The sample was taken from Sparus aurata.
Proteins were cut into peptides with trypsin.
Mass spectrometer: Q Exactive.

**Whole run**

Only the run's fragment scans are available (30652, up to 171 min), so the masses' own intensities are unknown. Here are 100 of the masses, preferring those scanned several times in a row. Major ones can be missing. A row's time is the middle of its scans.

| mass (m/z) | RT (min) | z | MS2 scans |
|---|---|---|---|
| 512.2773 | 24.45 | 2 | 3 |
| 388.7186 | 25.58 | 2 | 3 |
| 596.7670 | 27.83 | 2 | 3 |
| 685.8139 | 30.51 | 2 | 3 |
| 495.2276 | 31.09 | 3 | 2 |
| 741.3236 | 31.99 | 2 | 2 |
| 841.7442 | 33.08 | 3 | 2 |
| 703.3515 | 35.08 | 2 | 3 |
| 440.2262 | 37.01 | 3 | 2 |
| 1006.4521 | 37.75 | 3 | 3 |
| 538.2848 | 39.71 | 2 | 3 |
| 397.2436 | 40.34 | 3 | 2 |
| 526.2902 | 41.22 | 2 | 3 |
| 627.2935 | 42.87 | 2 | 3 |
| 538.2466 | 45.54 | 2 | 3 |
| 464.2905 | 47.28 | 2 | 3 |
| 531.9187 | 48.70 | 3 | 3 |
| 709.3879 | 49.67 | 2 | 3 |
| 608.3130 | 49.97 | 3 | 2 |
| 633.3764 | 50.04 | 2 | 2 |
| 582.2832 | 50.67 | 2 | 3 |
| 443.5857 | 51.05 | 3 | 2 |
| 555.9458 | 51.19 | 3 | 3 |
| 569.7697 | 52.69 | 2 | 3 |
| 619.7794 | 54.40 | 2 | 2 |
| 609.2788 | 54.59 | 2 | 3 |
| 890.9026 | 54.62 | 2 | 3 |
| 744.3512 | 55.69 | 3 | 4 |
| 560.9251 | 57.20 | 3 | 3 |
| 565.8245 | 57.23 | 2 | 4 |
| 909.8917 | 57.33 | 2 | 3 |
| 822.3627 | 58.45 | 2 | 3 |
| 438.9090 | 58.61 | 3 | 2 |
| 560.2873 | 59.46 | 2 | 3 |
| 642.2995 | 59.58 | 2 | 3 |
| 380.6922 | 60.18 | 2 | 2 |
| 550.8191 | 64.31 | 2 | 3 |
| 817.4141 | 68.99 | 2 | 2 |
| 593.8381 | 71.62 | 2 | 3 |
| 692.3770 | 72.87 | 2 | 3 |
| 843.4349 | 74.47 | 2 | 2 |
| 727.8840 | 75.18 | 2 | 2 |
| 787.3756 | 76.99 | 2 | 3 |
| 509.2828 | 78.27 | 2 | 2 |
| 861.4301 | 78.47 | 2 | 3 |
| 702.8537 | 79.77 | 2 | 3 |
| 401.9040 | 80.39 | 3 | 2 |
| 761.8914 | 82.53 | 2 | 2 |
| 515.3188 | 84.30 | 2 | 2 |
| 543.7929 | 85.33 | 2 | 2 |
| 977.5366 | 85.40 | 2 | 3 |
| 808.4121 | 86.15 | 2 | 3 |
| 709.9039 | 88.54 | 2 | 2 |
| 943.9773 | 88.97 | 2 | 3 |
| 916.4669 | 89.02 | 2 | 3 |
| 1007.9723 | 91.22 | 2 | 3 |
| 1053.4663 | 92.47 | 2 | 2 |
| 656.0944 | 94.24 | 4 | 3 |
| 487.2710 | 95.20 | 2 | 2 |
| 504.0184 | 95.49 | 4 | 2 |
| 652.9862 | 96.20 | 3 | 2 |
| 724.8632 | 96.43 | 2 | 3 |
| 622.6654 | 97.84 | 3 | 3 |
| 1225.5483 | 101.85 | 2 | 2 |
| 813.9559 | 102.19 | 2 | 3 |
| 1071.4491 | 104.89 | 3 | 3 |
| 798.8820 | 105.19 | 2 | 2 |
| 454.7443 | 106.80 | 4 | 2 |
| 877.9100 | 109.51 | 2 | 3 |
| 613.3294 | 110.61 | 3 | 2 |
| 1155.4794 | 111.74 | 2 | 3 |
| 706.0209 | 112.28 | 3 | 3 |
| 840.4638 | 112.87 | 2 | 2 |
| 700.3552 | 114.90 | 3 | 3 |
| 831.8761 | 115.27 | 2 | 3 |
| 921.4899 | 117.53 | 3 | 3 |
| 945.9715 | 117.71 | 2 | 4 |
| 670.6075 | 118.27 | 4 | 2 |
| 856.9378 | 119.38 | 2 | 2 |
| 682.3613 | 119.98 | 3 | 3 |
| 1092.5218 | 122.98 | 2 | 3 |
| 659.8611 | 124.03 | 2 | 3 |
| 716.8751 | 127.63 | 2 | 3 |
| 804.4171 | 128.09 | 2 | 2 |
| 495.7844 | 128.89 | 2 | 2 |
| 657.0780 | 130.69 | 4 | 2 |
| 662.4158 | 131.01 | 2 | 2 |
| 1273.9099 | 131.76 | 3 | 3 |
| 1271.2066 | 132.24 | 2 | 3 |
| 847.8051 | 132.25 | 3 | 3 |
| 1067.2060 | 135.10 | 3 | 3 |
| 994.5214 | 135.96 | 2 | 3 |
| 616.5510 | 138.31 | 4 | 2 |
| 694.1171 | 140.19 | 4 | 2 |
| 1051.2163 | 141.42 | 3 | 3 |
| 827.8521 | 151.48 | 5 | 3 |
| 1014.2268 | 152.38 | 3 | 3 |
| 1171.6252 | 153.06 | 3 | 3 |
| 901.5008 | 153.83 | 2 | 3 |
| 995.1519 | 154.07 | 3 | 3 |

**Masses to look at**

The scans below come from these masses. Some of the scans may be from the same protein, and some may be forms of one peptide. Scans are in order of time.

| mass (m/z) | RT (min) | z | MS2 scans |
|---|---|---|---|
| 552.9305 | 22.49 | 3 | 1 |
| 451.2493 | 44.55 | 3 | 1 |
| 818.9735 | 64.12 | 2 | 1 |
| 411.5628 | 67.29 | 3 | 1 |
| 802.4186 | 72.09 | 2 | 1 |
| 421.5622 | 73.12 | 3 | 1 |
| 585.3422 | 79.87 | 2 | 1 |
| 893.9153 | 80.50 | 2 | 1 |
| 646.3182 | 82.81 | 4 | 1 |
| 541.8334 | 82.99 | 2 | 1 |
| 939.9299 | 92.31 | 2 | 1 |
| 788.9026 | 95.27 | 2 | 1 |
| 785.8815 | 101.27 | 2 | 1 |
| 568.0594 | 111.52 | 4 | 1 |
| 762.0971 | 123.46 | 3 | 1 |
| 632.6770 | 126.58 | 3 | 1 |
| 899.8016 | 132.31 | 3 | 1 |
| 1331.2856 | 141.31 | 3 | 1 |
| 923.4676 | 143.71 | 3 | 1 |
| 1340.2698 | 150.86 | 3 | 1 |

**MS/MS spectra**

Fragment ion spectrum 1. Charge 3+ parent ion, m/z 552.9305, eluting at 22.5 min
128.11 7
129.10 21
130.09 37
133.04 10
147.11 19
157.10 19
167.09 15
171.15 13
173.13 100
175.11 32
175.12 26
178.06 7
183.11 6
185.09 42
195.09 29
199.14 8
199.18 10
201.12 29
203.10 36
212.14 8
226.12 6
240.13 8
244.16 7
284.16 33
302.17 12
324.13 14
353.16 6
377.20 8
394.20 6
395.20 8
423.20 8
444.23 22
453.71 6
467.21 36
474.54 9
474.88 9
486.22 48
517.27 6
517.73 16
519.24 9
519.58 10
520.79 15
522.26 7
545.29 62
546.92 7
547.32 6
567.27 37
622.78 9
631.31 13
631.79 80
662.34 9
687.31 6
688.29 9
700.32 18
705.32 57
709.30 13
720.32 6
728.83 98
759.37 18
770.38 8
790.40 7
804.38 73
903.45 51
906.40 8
Peak labels: imm(C(cam)) at 133.04, a2 at 173.13, y1 at 175.12, b2-H2O at 183.11, b2 at 201.12, b3-H2O at 240.13, internal GHE at 324.13, y6^2 at 394.20, b4 at 395.20, internal VGHE at 423.20, y11^3 at 467.21, y12^3 at 486.22, y8^2 at 517.73, y13^3 at 519.24, y13^3 iso1 at 519.58, p-H2O^3 at 546.92, y9^2 at 567.27, y10-H2O^2 at 622.78, y10^2 at 631.79, y11^2 at 700.32, y12-NH3^2 at 720.32, y12^2 at 728.83, y6-NH3 at 770.38
Leading candidate: TVGHEVSC[Carbamidomethyl]PEETRR [confident, 99%]
Protein: Phosphomannomutase (PMM2, A0A671UVY5)

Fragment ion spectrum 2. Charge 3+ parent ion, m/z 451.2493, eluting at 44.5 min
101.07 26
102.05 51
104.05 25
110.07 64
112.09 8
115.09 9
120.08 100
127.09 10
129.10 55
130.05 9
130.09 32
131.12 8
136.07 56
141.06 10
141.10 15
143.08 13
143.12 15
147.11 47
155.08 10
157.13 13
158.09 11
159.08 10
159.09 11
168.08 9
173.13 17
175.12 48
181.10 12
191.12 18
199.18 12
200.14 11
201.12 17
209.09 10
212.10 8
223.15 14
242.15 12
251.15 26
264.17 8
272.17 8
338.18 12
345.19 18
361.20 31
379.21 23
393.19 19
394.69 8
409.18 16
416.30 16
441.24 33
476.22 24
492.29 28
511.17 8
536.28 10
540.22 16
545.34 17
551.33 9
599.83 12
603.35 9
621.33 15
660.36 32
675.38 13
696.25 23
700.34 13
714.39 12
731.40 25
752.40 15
Peak labels: imm(Q) at 101.07, imm(E) at 102.05, imm(H) at 110.07, imm(R-NH3) at 112.09, y1-H2O at 129.10, y1-NH3 at 130.09, y1 at 147.11, y3-NH3^2 at 200.14, a2 at 223.15, b2 at 251.15, y4-H2O^2 at 264.17, b3-H2O at 361.20, b3 at 379.21, y3 at 416.30, b4 at 492.29, y4 at 545.34, b5 at 621.33, y5 at 660.36, y6 at 731.40
Leading candidate: HLQLEADELRK [confident, 99%]
Protein: Leucine rich repeat containing 47 (LRRC47, A0A671U3E4)

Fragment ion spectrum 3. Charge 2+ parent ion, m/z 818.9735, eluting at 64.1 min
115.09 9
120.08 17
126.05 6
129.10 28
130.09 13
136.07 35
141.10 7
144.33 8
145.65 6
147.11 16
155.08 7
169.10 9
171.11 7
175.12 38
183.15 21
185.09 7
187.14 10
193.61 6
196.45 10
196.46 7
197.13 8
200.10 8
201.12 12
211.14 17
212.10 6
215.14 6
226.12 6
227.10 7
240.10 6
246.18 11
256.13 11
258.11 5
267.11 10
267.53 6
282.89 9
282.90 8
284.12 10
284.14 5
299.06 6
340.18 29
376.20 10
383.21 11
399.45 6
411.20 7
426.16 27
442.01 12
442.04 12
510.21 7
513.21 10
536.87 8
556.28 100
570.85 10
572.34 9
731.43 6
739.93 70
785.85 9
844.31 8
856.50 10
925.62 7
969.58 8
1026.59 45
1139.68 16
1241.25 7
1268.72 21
Peak labels: y1-H2O at 129.10, y1-NH3 at 130.09, y1 at 147.11, y2 at 246.18, b3 at 256.13, internal PIE at 340.18, y5 at 572.34, y13-NH3^2 at 731.43, y13^2 at 739.93, y7 at 856.50, y8 at 969.58, y9 at 1026.59, y10 at 1139.68, y11 at 1268.72
Leading candidate: SAPIEIGLQRPTQVK [confident, 99%]
Protein: Parafibromin (CDC73, A0A671UM12)

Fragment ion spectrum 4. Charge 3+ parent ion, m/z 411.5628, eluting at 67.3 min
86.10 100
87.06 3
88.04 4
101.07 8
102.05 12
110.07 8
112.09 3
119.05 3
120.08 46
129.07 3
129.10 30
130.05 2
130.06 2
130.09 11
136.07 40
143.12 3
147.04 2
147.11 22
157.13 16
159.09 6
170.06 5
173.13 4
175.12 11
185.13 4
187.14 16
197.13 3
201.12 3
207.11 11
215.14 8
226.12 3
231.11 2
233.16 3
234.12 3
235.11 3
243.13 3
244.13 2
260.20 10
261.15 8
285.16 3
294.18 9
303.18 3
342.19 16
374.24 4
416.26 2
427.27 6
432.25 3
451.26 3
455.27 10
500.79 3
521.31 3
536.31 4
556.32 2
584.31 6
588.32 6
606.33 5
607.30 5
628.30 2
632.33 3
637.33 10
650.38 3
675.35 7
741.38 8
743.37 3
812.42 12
Peak labels: imm(L/I) at 86.10, imm(N) at 87.06, imm(Q) at 101.07, imm(E) at 102.05, imm(R-NH3) at 112.09, imm(F) at 120.08, y1-H2O at 129.10, y1-NH3 at 130.09, y1 at 147.11, internal LE-CO at 215.14, internal LE at 243.13, y2-NH3 at 244.13, y2 at 261.15, b2 at 285.16, b3 at 342.19, y3 at 374.24, a4 at 427.27, b4 at 455.27, y4 at 521.31, a5 at 556.32, b5 at 584.31, y5-NH3 at 632.33
Leading candidate: RQGLEQFLNK [confident, 99%]
Protein: Sorting nexin 3 (SNX3, A0A671V4H4)

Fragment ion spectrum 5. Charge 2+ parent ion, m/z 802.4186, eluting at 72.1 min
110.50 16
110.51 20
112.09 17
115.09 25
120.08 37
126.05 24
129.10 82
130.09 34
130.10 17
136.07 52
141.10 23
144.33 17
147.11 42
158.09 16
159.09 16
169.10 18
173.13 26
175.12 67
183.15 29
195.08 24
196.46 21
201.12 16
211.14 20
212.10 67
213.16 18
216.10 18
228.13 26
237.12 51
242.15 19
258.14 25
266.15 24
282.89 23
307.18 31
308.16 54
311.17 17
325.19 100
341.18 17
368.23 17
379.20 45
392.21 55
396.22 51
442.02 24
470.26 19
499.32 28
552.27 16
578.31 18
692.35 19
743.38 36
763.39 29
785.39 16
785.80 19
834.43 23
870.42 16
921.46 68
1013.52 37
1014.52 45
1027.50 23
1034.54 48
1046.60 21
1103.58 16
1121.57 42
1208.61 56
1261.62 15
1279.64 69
Peak labels: y1-H2O at 129.10, y1-NH3 at 130.09, y1 at 147.11, internal SL-CO at 173.13, internal PL-CO at 183.15, b2-NH3 at 195.08, internal SL at 201.12, internal PL at 211.14, b2 at 212.10, b3-H2O at 307.18, b3-NH3 at 308.16, b3 at 325.19, a4 at 368.23, b4-NH3 at 379.20, y4 at 392.21, b4 at 396.22, b6-H2O at 552.27, y6 at 578.31, y7 at 692.35, y8 at 763.39, y9 at 834.43, y10 at 921.46, y11 at 1034.54, y12 at 1121.57, y13 at 1208.61, y14 at 1279.64
Leading candidate: NPLASSLSAANSVSTGK [confident, 99%]
Protein: Zinc finger RNA-binding protein (ZFR, A0A671VIJ3)

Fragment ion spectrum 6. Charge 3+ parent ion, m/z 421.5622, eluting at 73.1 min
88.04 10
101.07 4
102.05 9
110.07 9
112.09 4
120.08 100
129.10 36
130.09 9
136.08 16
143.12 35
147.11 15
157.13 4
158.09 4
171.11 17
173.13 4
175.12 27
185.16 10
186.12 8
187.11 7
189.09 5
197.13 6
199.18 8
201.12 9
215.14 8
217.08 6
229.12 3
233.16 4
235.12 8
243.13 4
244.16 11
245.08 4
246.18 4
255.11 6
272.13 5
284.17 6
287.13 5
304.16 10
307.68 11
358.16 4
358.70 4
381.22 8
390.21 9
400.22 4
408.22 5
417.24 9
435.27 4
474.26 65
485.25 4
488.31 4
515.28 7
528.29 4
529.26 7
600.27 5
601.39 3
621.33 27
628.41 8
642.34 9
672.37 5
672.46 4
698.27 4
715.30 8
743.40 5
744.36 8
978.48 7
Peak labels: imm(D) at 88.04, imm(E) at 102.05, imm(R-NH3) at 112.09, imm(F) at 120.08, a2 at 129.10, internal GL-CO at 143.12, y1-NH3 at 158.09, internal GL at 171.11, y1 at 175.12, internal GK at 186.12, internal EL-CO at 215.14, internal DE-CO at 217.08, internal EL at 243.13, internal DE at 245.08, y2-NH3 at 287.13, y2 at 304.16, internal DEL at 358.16, b4 at 400.22, y3 at 417.24, y4 at 474.26, b5 at 529.26, y5 at 621.33, b6 at 642.34, y8 at 978.48
Leading candidate: VGKDELFGLER [confident, 99%]
Protein: Fascin (FSCN1, A0A671TV03)

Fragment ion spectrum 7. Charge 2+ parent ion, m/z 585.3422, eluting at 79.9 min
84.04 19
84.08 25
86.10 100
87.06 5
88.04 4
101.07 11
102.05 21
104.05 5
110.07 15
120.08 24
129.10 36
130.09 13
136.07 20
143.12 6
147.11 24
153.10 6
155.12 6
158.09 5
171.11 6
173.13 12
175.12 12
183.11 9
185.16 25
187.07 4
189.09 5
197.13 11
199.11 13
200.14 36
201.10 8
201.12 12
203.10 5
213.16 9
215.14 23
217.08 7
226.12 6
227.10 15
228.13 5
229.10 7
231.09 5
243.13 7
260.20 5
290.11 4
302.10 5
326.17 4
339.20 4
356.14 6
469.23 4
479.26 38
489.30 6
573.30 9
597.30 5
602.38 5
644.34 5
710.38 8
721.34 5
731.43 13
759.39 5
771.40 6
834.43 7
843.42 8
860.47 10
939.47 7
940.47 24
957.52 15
Peak labels: imm(E-H2O) at 84.04, imm(K-NH3) at 84.08, imm(L/I) at 86.10, imm(Q) at 101.07, imm(E) at 102.05, y1-H2O at 129.10, y1-NH3 at 130.09, y1 at 147.11, a2 at 185.16, b2 at 213.16, y2 at 260.20, internal PEE at 356.14, internal LPEE at 469.23, y8^2 at 479.26, y4 at 489.30, y5 at 602.38, y6 at 731.43, y7 at 860.47, y8 at 957.52
Leading candidate: VLPEEITQLK [confident, 99%]
Protein: Leucine rich repeat containing 47 (LRRC47, A0A671U3E4)

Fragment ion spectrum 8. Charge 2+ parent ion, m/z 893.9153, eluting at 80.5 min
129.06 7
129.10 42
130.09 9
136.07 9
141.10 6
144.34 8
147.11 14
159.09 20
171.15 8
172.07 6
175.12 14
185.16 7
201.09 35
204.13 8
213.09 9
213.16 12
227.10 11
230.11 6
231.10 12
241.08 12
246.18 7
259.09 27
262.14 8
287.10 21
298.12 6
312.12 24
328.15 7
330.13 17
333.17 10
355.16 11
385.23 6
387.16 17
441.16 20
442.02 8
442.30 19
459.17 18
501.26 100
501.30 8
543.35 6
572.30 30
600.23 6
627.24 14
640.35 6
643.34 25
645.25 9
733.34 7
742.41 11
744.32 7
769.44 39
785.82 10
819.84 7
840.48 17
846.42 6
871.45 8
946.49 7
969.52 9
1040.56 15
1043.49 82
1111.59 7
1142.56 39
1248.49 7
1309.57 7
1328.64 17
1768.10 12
Peak labels: y1-H2O at 129.10, y1-NH3 at 130.09, y1 at 147.11, imm(W) at 159.09, internal EA at 201.09, a2 at 231.10, b2-H2O at 241.08, b2 at 259.09, y2 at 262.14, b3-H2O at 312.12, b3 at 330.13, y3 at 333.17, internal PAAD at 355.16, internal AEW at 387.16, b4-H2O at 441.16, b4 at 459.17, y5 at 501.26, y6 at 572.30, b5-H2O at 627.24, y7 at 643.34, b5 at 645.25, y8 at 742.41, b6 at 744.32, y9 at 871.45, y11 at 1043.49, y12 at 1142.56, y13 at 1328.64
Leading candidate: EEAEWVGDEVAAPAADK [probable, 90%]
Protein: ATP-binding cassette sub-family F member 1 (ABCF1, A0A671U290)

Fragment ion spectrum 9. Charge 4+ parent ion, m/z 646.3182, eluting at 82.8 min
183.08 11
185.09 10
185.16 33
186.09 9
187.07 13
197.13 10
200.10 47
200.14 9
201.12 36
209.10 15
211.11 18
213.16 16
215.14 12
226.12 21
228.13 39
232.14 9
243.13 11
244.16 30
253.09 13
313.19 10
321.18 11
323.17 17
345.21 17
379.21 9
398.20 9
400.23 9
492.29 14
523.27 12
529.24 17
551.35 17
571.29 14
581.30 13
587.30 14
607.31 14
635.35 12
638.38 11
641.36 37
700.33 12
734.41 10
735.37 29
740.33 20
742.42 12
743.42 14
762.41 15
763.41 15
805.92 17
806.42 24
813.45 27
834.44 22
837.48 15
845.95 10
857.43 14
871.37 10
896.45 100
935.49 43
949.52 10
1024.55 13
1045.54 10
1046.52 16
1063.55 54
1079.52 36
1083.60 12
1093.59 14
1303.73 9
Peak labels: y3 at 400.23, b4 at 529.24, y5 at 571.29, y6 at 700.33, b6 at 740.33, y14^2 at 762.41, y15^2 at 805.92, y15^2 iso1 at 806.42, b7 at 871.37, y8 at 896.45, y9 at 1024.55
Leading candidate: LYHDPNMTSGSLELKPVEGNPQR [probable, 90%]
Protein: Nuclear pore complex protein (NUP107, A0A671YE22)
Probably mixed in: VQQTVQDLFGR, 2+, precursor 645.84. Ions: b2 at 228.13, y2 at 232.14, y3 at 379.21, y4 at 492.29, y5 at 607.31, y6 at 735.37, y7 at 834.44, y8 at 935.49, y9 at 1063.55

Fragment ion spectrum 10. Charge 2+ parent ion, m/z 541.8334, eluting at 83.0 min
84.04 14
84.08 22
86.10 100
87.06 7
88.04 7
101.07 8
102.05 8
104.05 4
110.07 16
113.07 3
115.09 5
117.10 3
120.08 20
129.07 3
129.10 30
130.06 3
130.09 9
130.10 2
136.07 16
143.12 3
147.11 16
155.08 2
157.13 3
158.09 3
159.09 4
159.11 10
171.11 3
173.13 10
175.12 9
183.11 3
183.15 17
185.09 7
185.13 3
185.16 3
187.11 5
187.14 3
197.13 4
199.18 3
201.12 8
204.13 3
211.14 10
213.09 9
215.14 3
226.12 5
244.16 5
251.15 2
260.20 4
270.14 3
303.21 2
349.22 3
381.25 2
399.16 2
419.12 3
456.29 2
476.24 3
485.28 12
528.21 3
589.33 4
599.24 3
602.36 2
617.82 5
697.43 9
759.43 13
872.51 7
Peak labels: imm(K-NH3) at 84.08, imm(L/I) at 86.10, imm(N) at 87.06, y1-H2O at 129.10, y1-NH3 at 130.09, y1 at 147.11, a2 at 183.15, y2-NH3 at 187.11, y2 at 204.13, b2 at 211.14, b4 at 381.25, y5 at 476.24, y10^2 at 485.28, y6 at 589.33, y8 at 759.43, y9 at 872.51
Leading candidate: IPLGLINSAGK [confident, 99%]
Protein: Fascin (FSCN1, A0A671TV03)

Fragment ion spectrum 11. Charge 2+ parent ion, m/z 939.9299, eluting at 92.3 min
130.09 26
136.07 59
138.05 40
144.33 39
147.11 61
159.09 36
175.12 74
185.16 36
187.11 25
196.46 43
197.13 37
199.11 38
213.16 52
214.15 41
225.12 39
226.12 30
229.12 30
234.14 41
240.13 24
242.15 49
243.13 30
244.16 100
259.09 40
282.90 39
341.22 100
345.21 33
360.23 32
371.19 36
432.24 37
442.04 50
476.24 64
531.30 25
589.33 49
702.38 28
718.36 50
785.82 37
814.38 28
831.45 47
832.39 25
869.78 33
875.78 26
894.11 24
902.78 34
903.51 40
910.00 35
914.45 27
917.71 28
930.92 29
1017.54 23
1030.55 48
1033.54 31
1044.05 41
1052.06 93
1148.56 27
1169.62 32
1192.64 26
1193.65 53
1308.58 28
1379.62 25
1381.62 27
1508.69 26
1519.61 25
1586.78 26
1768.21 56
Peak labels: y1-NH3 at 130.09, y1 at 147.11, a2 at 214.15, b2-NH3 at 225.12, y2 at 234.14, b2 at 242.15, b3 at 371.19, y4 at 476.24, y5 at 589.33, y6 at 718.36, y7 at 831.45, p-H2O^2 at 930.92, y9 at 1033.54, y10 at 1148.56, y11 at 1308.58, y12 at 1379.62
Leading candidate: QLEEAC[Carbamidomethyl]DMALELNQSK [confident, 99%]
Protein: U4/U6 small nuclear ribonucleoprotein Prp31 (PRPF31, A0A671XIM9)

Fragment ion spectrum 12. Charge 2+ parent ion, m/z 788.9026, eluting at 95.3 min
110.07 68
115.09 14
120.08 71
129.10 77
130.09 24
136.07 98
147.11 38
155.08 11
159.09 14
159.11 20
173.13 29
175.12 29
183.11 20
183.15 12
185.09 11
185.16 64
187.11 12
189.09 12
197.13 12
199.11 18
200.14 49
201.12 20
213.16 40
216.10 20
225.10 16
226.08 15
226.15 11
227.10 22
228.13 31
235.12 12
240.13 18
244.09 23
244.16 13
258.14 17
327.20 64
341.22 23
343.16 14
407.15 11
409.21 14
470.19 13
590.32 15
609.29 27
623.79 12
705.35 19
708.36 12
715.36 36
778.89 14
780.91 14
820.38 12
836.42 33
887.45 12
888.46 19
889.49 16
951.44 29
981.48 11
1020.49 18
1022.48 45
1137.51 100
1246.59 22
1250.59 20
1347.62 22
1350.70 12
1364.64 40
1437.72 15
Peak labels: imm(Y) at 136.07, y1 at 175.12, a2 at 185.16, b2 at 213.16, b3 at 327.20, internal INI at 341.22, internal NID at 343.16, y3 at 409.21, y5 at 609.29, y6 at 708.36, y7 at 836.42, y8 at 951.44, y9 at 1022.48, y10 at 1137.51, y11 at 1250.59, y12-NH3 at 1347.62, y12 at 1364.64
Leading candidate: VINIDADQVAEYAR [confident, 99%]
Protein: HEPN domain-containing protein (sacs2, A0A671Z436)

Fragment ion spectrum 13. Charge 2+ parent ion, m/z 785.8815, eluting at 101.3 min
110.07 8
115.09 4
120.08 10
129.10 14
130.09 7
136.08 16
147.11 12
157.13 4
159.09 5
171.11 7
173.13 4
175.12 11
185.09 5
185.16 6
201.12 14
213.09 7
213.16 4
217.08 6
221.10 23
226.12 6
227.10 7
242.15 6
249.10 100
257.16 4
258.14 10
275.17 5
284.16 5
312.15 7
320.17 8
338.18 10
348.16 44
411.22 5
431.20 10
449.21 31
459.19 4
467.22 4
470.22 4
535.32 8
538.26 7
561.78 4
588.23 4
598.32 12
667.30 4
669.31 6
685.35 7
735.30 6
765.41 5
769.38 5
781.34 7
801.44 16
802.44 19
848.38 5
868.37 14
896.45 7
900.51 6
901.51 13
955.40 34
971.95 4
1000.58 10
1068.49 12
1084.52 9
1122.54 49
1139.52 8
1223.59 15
Peak labels: imm(H) at 110.07, imm(F) at 120.08, y1-H2O at 129.10, y1-NH3 at 130.09, y1 at 147.11, internal VT-CO at 173.13, internal VT at 201.12, a2 at 221.10, internal PE at 227.10, internal LQ at 242.15, b2 at 249.10, y2-H2O at 257.16, y2-NH3 at 258.14, y2 at 275.17, a3 at 320.17, internal HVT at 338.18, b3 at 348.16, b4-H2O at 431.20, b4 at 449.21, internal TPEM at 459.19, y4 at 535.32, y9^2 at 561.78, internal PEMTE at 588.23, internal PEMTEF at 735.30, y6 at 765.41, y7 at 896.45, y9 at 1122.54, y10 at 1223.59
Leading candidate: [Gln->pyro-Glu]-QHVTPEMTEFLQK [confident, 99%]
Protein: Phosphomannomutase (PMM2, A0A671UVY5)

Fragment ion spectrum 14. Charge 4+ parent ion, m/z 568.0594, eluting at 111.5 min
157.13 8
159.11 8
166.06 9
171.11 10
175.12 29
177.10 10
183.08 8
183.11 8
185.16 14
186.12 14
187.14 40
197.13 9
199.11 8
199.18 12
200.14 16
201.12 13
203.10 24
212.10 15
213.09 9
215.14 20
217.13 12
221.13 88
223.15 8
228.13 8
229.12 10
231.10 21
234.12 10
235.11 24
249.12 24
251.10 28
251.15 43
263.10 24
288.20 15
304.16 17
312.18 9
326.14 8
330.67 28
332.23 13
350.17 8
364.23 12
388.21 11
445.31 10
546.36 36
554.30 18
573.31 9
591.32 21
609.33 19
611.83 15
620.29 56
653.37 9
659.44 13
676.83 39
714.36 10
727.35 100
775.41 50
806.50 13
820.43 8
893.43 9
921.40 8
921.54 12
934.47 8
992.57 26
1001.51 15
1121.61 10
Peak labels: a2 at 223.15, b2 at 251.15, internal PNN at 326.14, y3 at 332.23, b3 at 364.23, y4 at 445.31, y5 at 546.36, y15^3 at 554.30, b6-H2O at 591.32, b6 at 609.33, y11^2 at 611.83, y6 at 659.44, y7 at 806.50, b8 at 820.43, y8 at 921.54, b9 at 934.47, y9 at 992.57, y10 at 1121.61
Leading candidate: LHLGSTPNNLTEADFITLGKK [confident, 99%]
Protein: a variant or close relative of vesicle-fusing ATPase (VPS4B, A0A671YY05)

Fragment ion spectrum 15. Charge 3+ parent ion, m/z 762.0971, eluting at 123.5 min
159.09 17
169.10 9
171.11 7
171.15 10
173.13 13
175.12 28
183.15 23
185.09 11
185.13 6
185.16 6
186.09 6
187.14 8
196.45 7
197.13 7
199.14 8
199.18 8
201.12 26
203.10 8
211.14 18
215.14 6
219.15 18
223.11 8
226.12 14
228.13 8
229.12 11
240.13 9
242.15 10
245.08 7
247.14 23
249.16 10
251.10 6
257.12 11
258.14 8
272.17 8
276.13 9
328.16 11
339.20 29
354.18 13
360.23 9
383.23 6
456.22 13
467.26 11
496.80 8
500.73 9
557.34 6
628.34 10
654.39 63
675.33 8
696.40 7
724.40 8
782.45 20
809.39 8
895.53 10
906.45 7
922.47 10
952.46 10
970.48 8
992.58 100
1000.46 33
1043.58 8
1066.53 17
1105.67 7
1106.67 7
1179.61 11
Peak labels: y1 at 175.12, internal ISG-H2O at 240.13, b3 at 257.12, internal ISG at 258.14, y2 at 272.17, b4 at 328.16, internal PIQ at 339.20, internal QPQ at 354.18, internal PALT at 383.23, b5 at 456.22, internal PQQI at 467.26, y9^2 at 496.80, y5 at 557.34, y6 at 654.39, y7 at 782.45, b8 at 809.39, y8 at 895.53, b9 at 922.47, y9 at 992.58, b11 at 1066.53, y10 at 1105.67, y10 iso1 at 1106.67, b12 at 1179.61
Leading candidate: AGQAQPQQISGILPIQPALTPR [confident, 99%]
Protein: non-specific serine/threonine protein kinase (AAK1, A0A671UEF0)

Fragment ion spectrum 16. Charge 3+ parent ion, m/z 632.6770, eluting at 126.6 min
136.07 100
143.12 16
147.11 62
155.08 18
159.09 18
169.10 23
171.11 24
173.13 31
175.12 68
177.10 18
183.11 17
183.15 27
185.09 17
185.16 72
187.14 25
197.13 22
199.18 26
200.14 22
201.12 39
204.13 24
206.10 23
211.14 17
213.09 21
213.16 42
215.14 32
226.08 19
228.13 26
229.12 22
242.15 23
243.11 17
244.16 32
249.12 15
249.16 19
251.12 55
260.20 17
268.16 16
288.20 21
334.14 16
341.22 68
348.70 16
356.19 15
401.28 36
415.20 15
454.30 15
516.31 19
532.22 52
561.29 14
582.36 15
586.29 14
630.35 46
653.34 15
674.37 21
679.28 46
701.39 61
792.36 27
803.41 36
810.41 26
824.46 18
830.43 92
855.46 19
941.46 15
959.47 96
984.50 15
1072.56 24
Peak labels: y1 at 175.12, a2 at 185.16, b2 at 213.16, y2 at 288.20, b3 at 341.22, internal LQN at 356.19, y3 at 401.28, b4 at 454.30, y4 at 516.31, b5 at 582.36, y5 at 630.35, y6 at 701.39, b7 at 824.46, y7 at 830.43, y8-H2O at 941.46, y8 at 959.47, y9 at 1072.56
Leading candidate: IVQLQNQLEEANDLLR [confident, 99%]
Protein: Rho-associated protein kinase (ROCK1, A0A671XTD3)

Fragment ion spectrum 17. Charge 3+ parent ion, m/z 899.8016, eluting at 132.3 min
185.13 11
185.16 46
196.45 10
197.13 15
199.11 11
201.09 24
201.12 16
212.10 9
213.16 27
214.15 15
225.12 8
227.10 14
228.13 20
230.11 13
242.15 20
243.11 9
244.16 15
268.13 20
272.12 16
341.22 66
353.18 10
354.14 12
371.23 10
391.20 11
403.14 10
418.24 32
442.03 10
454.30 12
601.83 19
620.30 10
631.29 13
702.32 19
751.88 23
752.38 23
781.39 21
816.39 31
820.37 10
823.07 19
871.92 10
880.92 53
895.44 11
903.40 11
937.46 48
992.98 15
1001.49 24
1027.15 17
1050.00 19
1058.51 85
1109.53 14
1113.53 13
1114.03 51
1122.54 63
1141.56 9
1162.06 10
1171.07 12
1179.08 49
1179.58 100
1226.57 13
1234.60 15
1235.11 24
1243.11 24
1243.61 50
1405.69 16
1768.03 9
Relative to scan 16, the neutral mass is about 801.37 Da heavier. Recurring here: that scan's b2, b3 and b4.
Peak labels: a2 at 185.16, internal EA at 201.09, b2 at 213.16, internal QL-CO at 214.15, internal VQ at 228.13, internal QL at 242.15, internal QN at 243.11, b3 at 341.22, internal AESD at 403.14, y4 at 418.24, b4 at 454.30, y11^2 at 601.83, y6 at 620.30, y14^2 at 751.88, y14^2 iso1 at 752.38, y15^2 at 816.39, y8 at 820.37, y16-H2O^2 at 871.92, y16^2 at 880.92, y17^2 at 937.46, y18-NH3^2 at 992.98, y18^2 at 1001.49, y19-NH3^2 at 1050.00, y19^2 at 1058.51, y20-H2O^2 at 1113.53, y20-NH3^2 at 1114.03, y20^2 at 1122.54, y21^2 at 1179.08, y21^2 iso1 at 1179.58, y22-NH3^2 at 1234.60, y22-NH3^2 iso1 at 1235.11, y22^2 at 1243.11, y22^2 iso1 at 1243.61
Leading candidate: IVQLQNQLEEANDLLRAESDTAAR [confident, 99%]
Protein: Rho-associated protein kinase (ROCK1, A0A671XTD3)

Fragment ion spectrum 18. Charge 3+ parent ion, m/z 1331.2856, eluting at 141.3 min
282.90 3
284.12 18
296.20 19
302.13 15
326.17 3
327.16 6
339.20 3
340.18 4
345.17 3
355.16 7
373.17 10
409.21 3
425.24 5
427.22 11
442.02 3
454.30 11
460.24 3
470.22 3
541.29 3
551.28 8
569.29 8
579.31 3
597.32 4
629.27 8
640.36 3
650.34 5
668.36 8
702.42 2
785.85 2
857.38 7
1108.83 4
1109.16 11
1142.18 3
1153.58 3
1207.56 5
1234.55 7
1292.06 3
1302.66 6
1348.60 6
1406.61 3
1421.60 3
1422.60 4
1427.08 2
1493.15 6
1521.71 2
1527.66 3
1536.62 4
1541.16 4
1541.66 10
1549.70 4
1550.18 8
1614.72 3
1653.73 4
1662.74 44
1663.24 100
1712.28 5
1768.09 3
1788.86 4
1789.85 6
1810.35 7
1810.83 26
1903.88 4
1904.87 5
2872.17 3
Peak labels: b3-H2O at 284.12, internal PVV at 296.20, b3 at 302.13, internal VPE at 326.17, internal AAPV at 339.20, internal PEL at 340.18, a4 at 345.17, b4-H2O at 355.16, b4 at 373.17, internal VVPE at 425.24, internal PELS at 427.22, y4 at 454.30, b5 at 470.22, a6 at 541.29, b6-H2O at 551.28, b6 at 569.29, internal PELSSD at 629.27, a7 at 640.36, b7-H2O at 650.34, b7 at 668.36, y6 at 702.42, y21^2 at 1234.55, y22^2 at 1292.06, y11 at 1302.66, y23^2 at 1348.60, y26^2 at 1493.15, y27-NH3^2 at 1541.16, y27-NH3^2 iso1 at 1541.66, y27^2 at 1549.70, y27^2 iso1 at 1550.18, y29-H2O^2 at 1653.73, y29^2 at 1662.74, y29^2 iso1 at 1663.24, y30^2 at 1712.28, y15 at 1788.86, y32^2 at 1810.35, y32^2 iso1 at 1810.83, y16 at 1903.88, y16 iso1 at 1904.87
Leading candidate: ETAAPVVPELSSDIDTSNFDDIEEDRGEEETFPIPK [probable, 90%]
Protein: Rho-associated protein kinase (ROCK1, A0A671XTD3)

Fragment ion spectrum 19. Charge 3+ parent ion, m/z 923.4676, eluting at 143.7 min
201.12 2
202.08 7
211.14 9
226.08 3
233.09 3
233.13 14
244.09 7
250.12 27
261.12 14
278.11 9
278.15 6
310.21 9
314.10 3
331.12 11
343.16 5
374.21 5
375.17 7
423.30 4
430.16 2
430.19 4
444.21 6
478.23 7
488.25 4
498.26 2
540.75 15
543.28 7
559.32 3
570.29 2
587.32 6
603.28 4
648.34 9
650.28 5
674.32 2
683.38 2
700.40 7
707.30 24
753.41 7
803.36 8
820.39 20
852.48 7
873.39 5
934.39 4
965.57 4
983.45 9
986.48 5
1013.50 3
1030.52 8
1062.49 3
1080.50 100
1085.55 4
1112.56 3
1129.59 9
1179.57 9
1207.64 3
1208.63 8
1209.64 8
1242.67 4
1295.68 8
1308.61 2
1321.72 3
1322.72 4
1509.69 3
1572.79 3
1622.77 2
Peak labels: nothing assigned
Leading candidate: unknown

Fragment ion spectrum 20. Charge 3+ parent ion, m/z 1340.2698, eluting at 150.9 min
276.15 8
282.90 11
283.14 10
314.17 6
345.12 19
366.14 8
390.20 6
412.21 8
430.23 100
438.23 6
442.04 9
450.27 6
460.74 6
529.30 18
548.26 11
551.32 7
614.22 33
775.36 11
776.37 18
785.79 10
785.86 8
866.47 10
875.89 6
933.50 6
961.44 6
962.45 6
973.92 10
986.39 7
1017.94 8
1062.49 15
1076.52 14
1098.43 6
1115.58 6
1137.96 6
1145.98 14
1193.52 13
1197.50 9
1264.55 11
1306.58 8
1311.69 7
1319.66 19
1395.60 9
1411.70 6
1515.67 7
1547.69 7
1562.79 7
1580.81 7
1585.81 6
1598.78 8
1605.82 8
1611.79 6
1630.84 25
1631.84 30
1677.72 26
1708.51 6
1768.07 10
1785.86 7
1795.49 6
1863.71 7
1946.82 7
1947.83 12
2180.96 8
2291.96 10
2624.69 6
Peak labels: y2 at 276.15, internal PNA at 283.14, internal VVD at 314.17, internal PC[Carbamidomethyl]S at 345.12, y4-H2O at 412.21, y4 at 430.23, y5 at 529.30, internal PC[Carbamidomethyl]SPGD at 614.22, y7 at 775.36, y8 at 961.44, y8 iso1 at 962.45, y18^2 at 973.92, y9 at 1062.49, y21^2 at 1145.98, y10 at 1193.52, y12 at 1395.60, y15 at 1677.72, y18 at 1946.82, y18 iso1 at 1947.83
Leading candidate: GSSWNNPDVMVVDLLTPC[Carbamidomethyl]SPGDPNAMAMTWMDVPGEK [probable, 90%]
Protein: a variant or close relative of vesicle-fusing ATPase (VPS4B, A0A671YY05)

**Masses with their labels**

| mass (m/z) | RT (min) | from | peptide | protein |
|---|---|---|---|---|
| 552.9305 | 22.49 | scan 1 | TVGHEVSC[Carbamidomethyl]PEETRR | PMM2 |
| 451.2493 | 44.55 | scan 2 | HLQLEADELRK | LRRC47 |
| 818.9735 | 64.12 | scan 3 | SAPIEIGLQRPTQVK | CDC73 |
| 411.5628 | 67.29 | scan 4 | RQGLEQFLNK | SNX3 |
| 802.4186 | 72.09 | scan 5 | NPLASSLSAANSVSTGK | ZFR |
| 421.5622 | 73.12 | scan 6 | VGKDELFGLER | FSCN1 |
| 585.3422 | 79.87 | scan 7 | VLPEEITQLK | LRRC47 |
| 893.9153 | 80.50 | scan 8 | EEAEWVGDEVAAPAADK | ABCF1 |
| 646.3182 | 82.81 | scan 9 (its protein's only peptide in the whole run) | LYHDPNMTSGSLELKPVEGNPQR | NUP107 (rests on one peptide) |
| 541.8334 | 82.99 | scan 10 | IPLGLINSAGK | FSCN1 |
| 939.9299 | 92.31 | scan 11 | QLEEAC[Carbamidomethyl]DMALELNQSK | PRPF31 |
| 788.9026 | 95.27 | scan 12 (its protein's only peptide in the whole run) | VINIDADQVAEYAR | sacs2 (rests on one peptide) |
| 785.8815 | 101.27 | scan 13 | [Gln->pyro-Glu]-QHVTPEMTEFLQK | PMM2 |
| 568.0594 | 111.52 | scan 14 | LHLGSTPNNLTEADFITLGKK | a variant or close relative of VPS4B |
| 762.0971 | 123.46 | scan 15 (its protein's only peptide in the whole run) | AGQAQPQQISGILPIQPALTPR | AAK1 (rests on one peptide) |
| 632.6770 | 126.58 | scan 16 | IVQLQNQLEEANDLLR | ROCK1 |
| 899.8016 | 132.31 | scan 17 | IVQLQNQLEEANDLLRAESDTAAR | ROCK1 |
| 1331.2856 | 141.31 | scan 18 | ETAAPVVPELSSDIDTSNFDDIEEDRGEEETFPIPK | ROCK1 |
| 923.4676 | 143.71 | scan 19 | unassigned | - |
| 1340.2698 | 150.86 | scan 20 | GSSWNNPDVMVVDLLTPC[Carbamidomethyl]SPGDPNAMAMTWMDVPGEK | a variant or close relative of VPS4B |

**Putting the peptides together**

- Scans 1 and 13: 2 peptides of Phosphomannomutase (PMM2, A0A671UVY5). These scans cover residues 25-37 and 229-242 of its 250 residues.
- Scans 2 and 7: 2 peptides of Leucine rich repeat containing 47 (LRRC47, A0A671U3E4). These scans cover residues 112-121 and 401-411 of its 560 residues.
- Scans 6 and 10: 2 peptides of Fascin (FSCN1, A0A671TV03). These scans cover residues 13-23 and 248-258 of its 495 residues.
- Scans 14 and 20: 2 peptides of vesicle-fusing ATPase (VPS4B, A0A671YY05) or of its close relatives.
- Scans 16, 17 and 18: 3 peptides of Rho-associated protein kinase (ROCK1, A0A671XTD3). These scans cover residues 350-385 and 545-568 of its 1381 residues.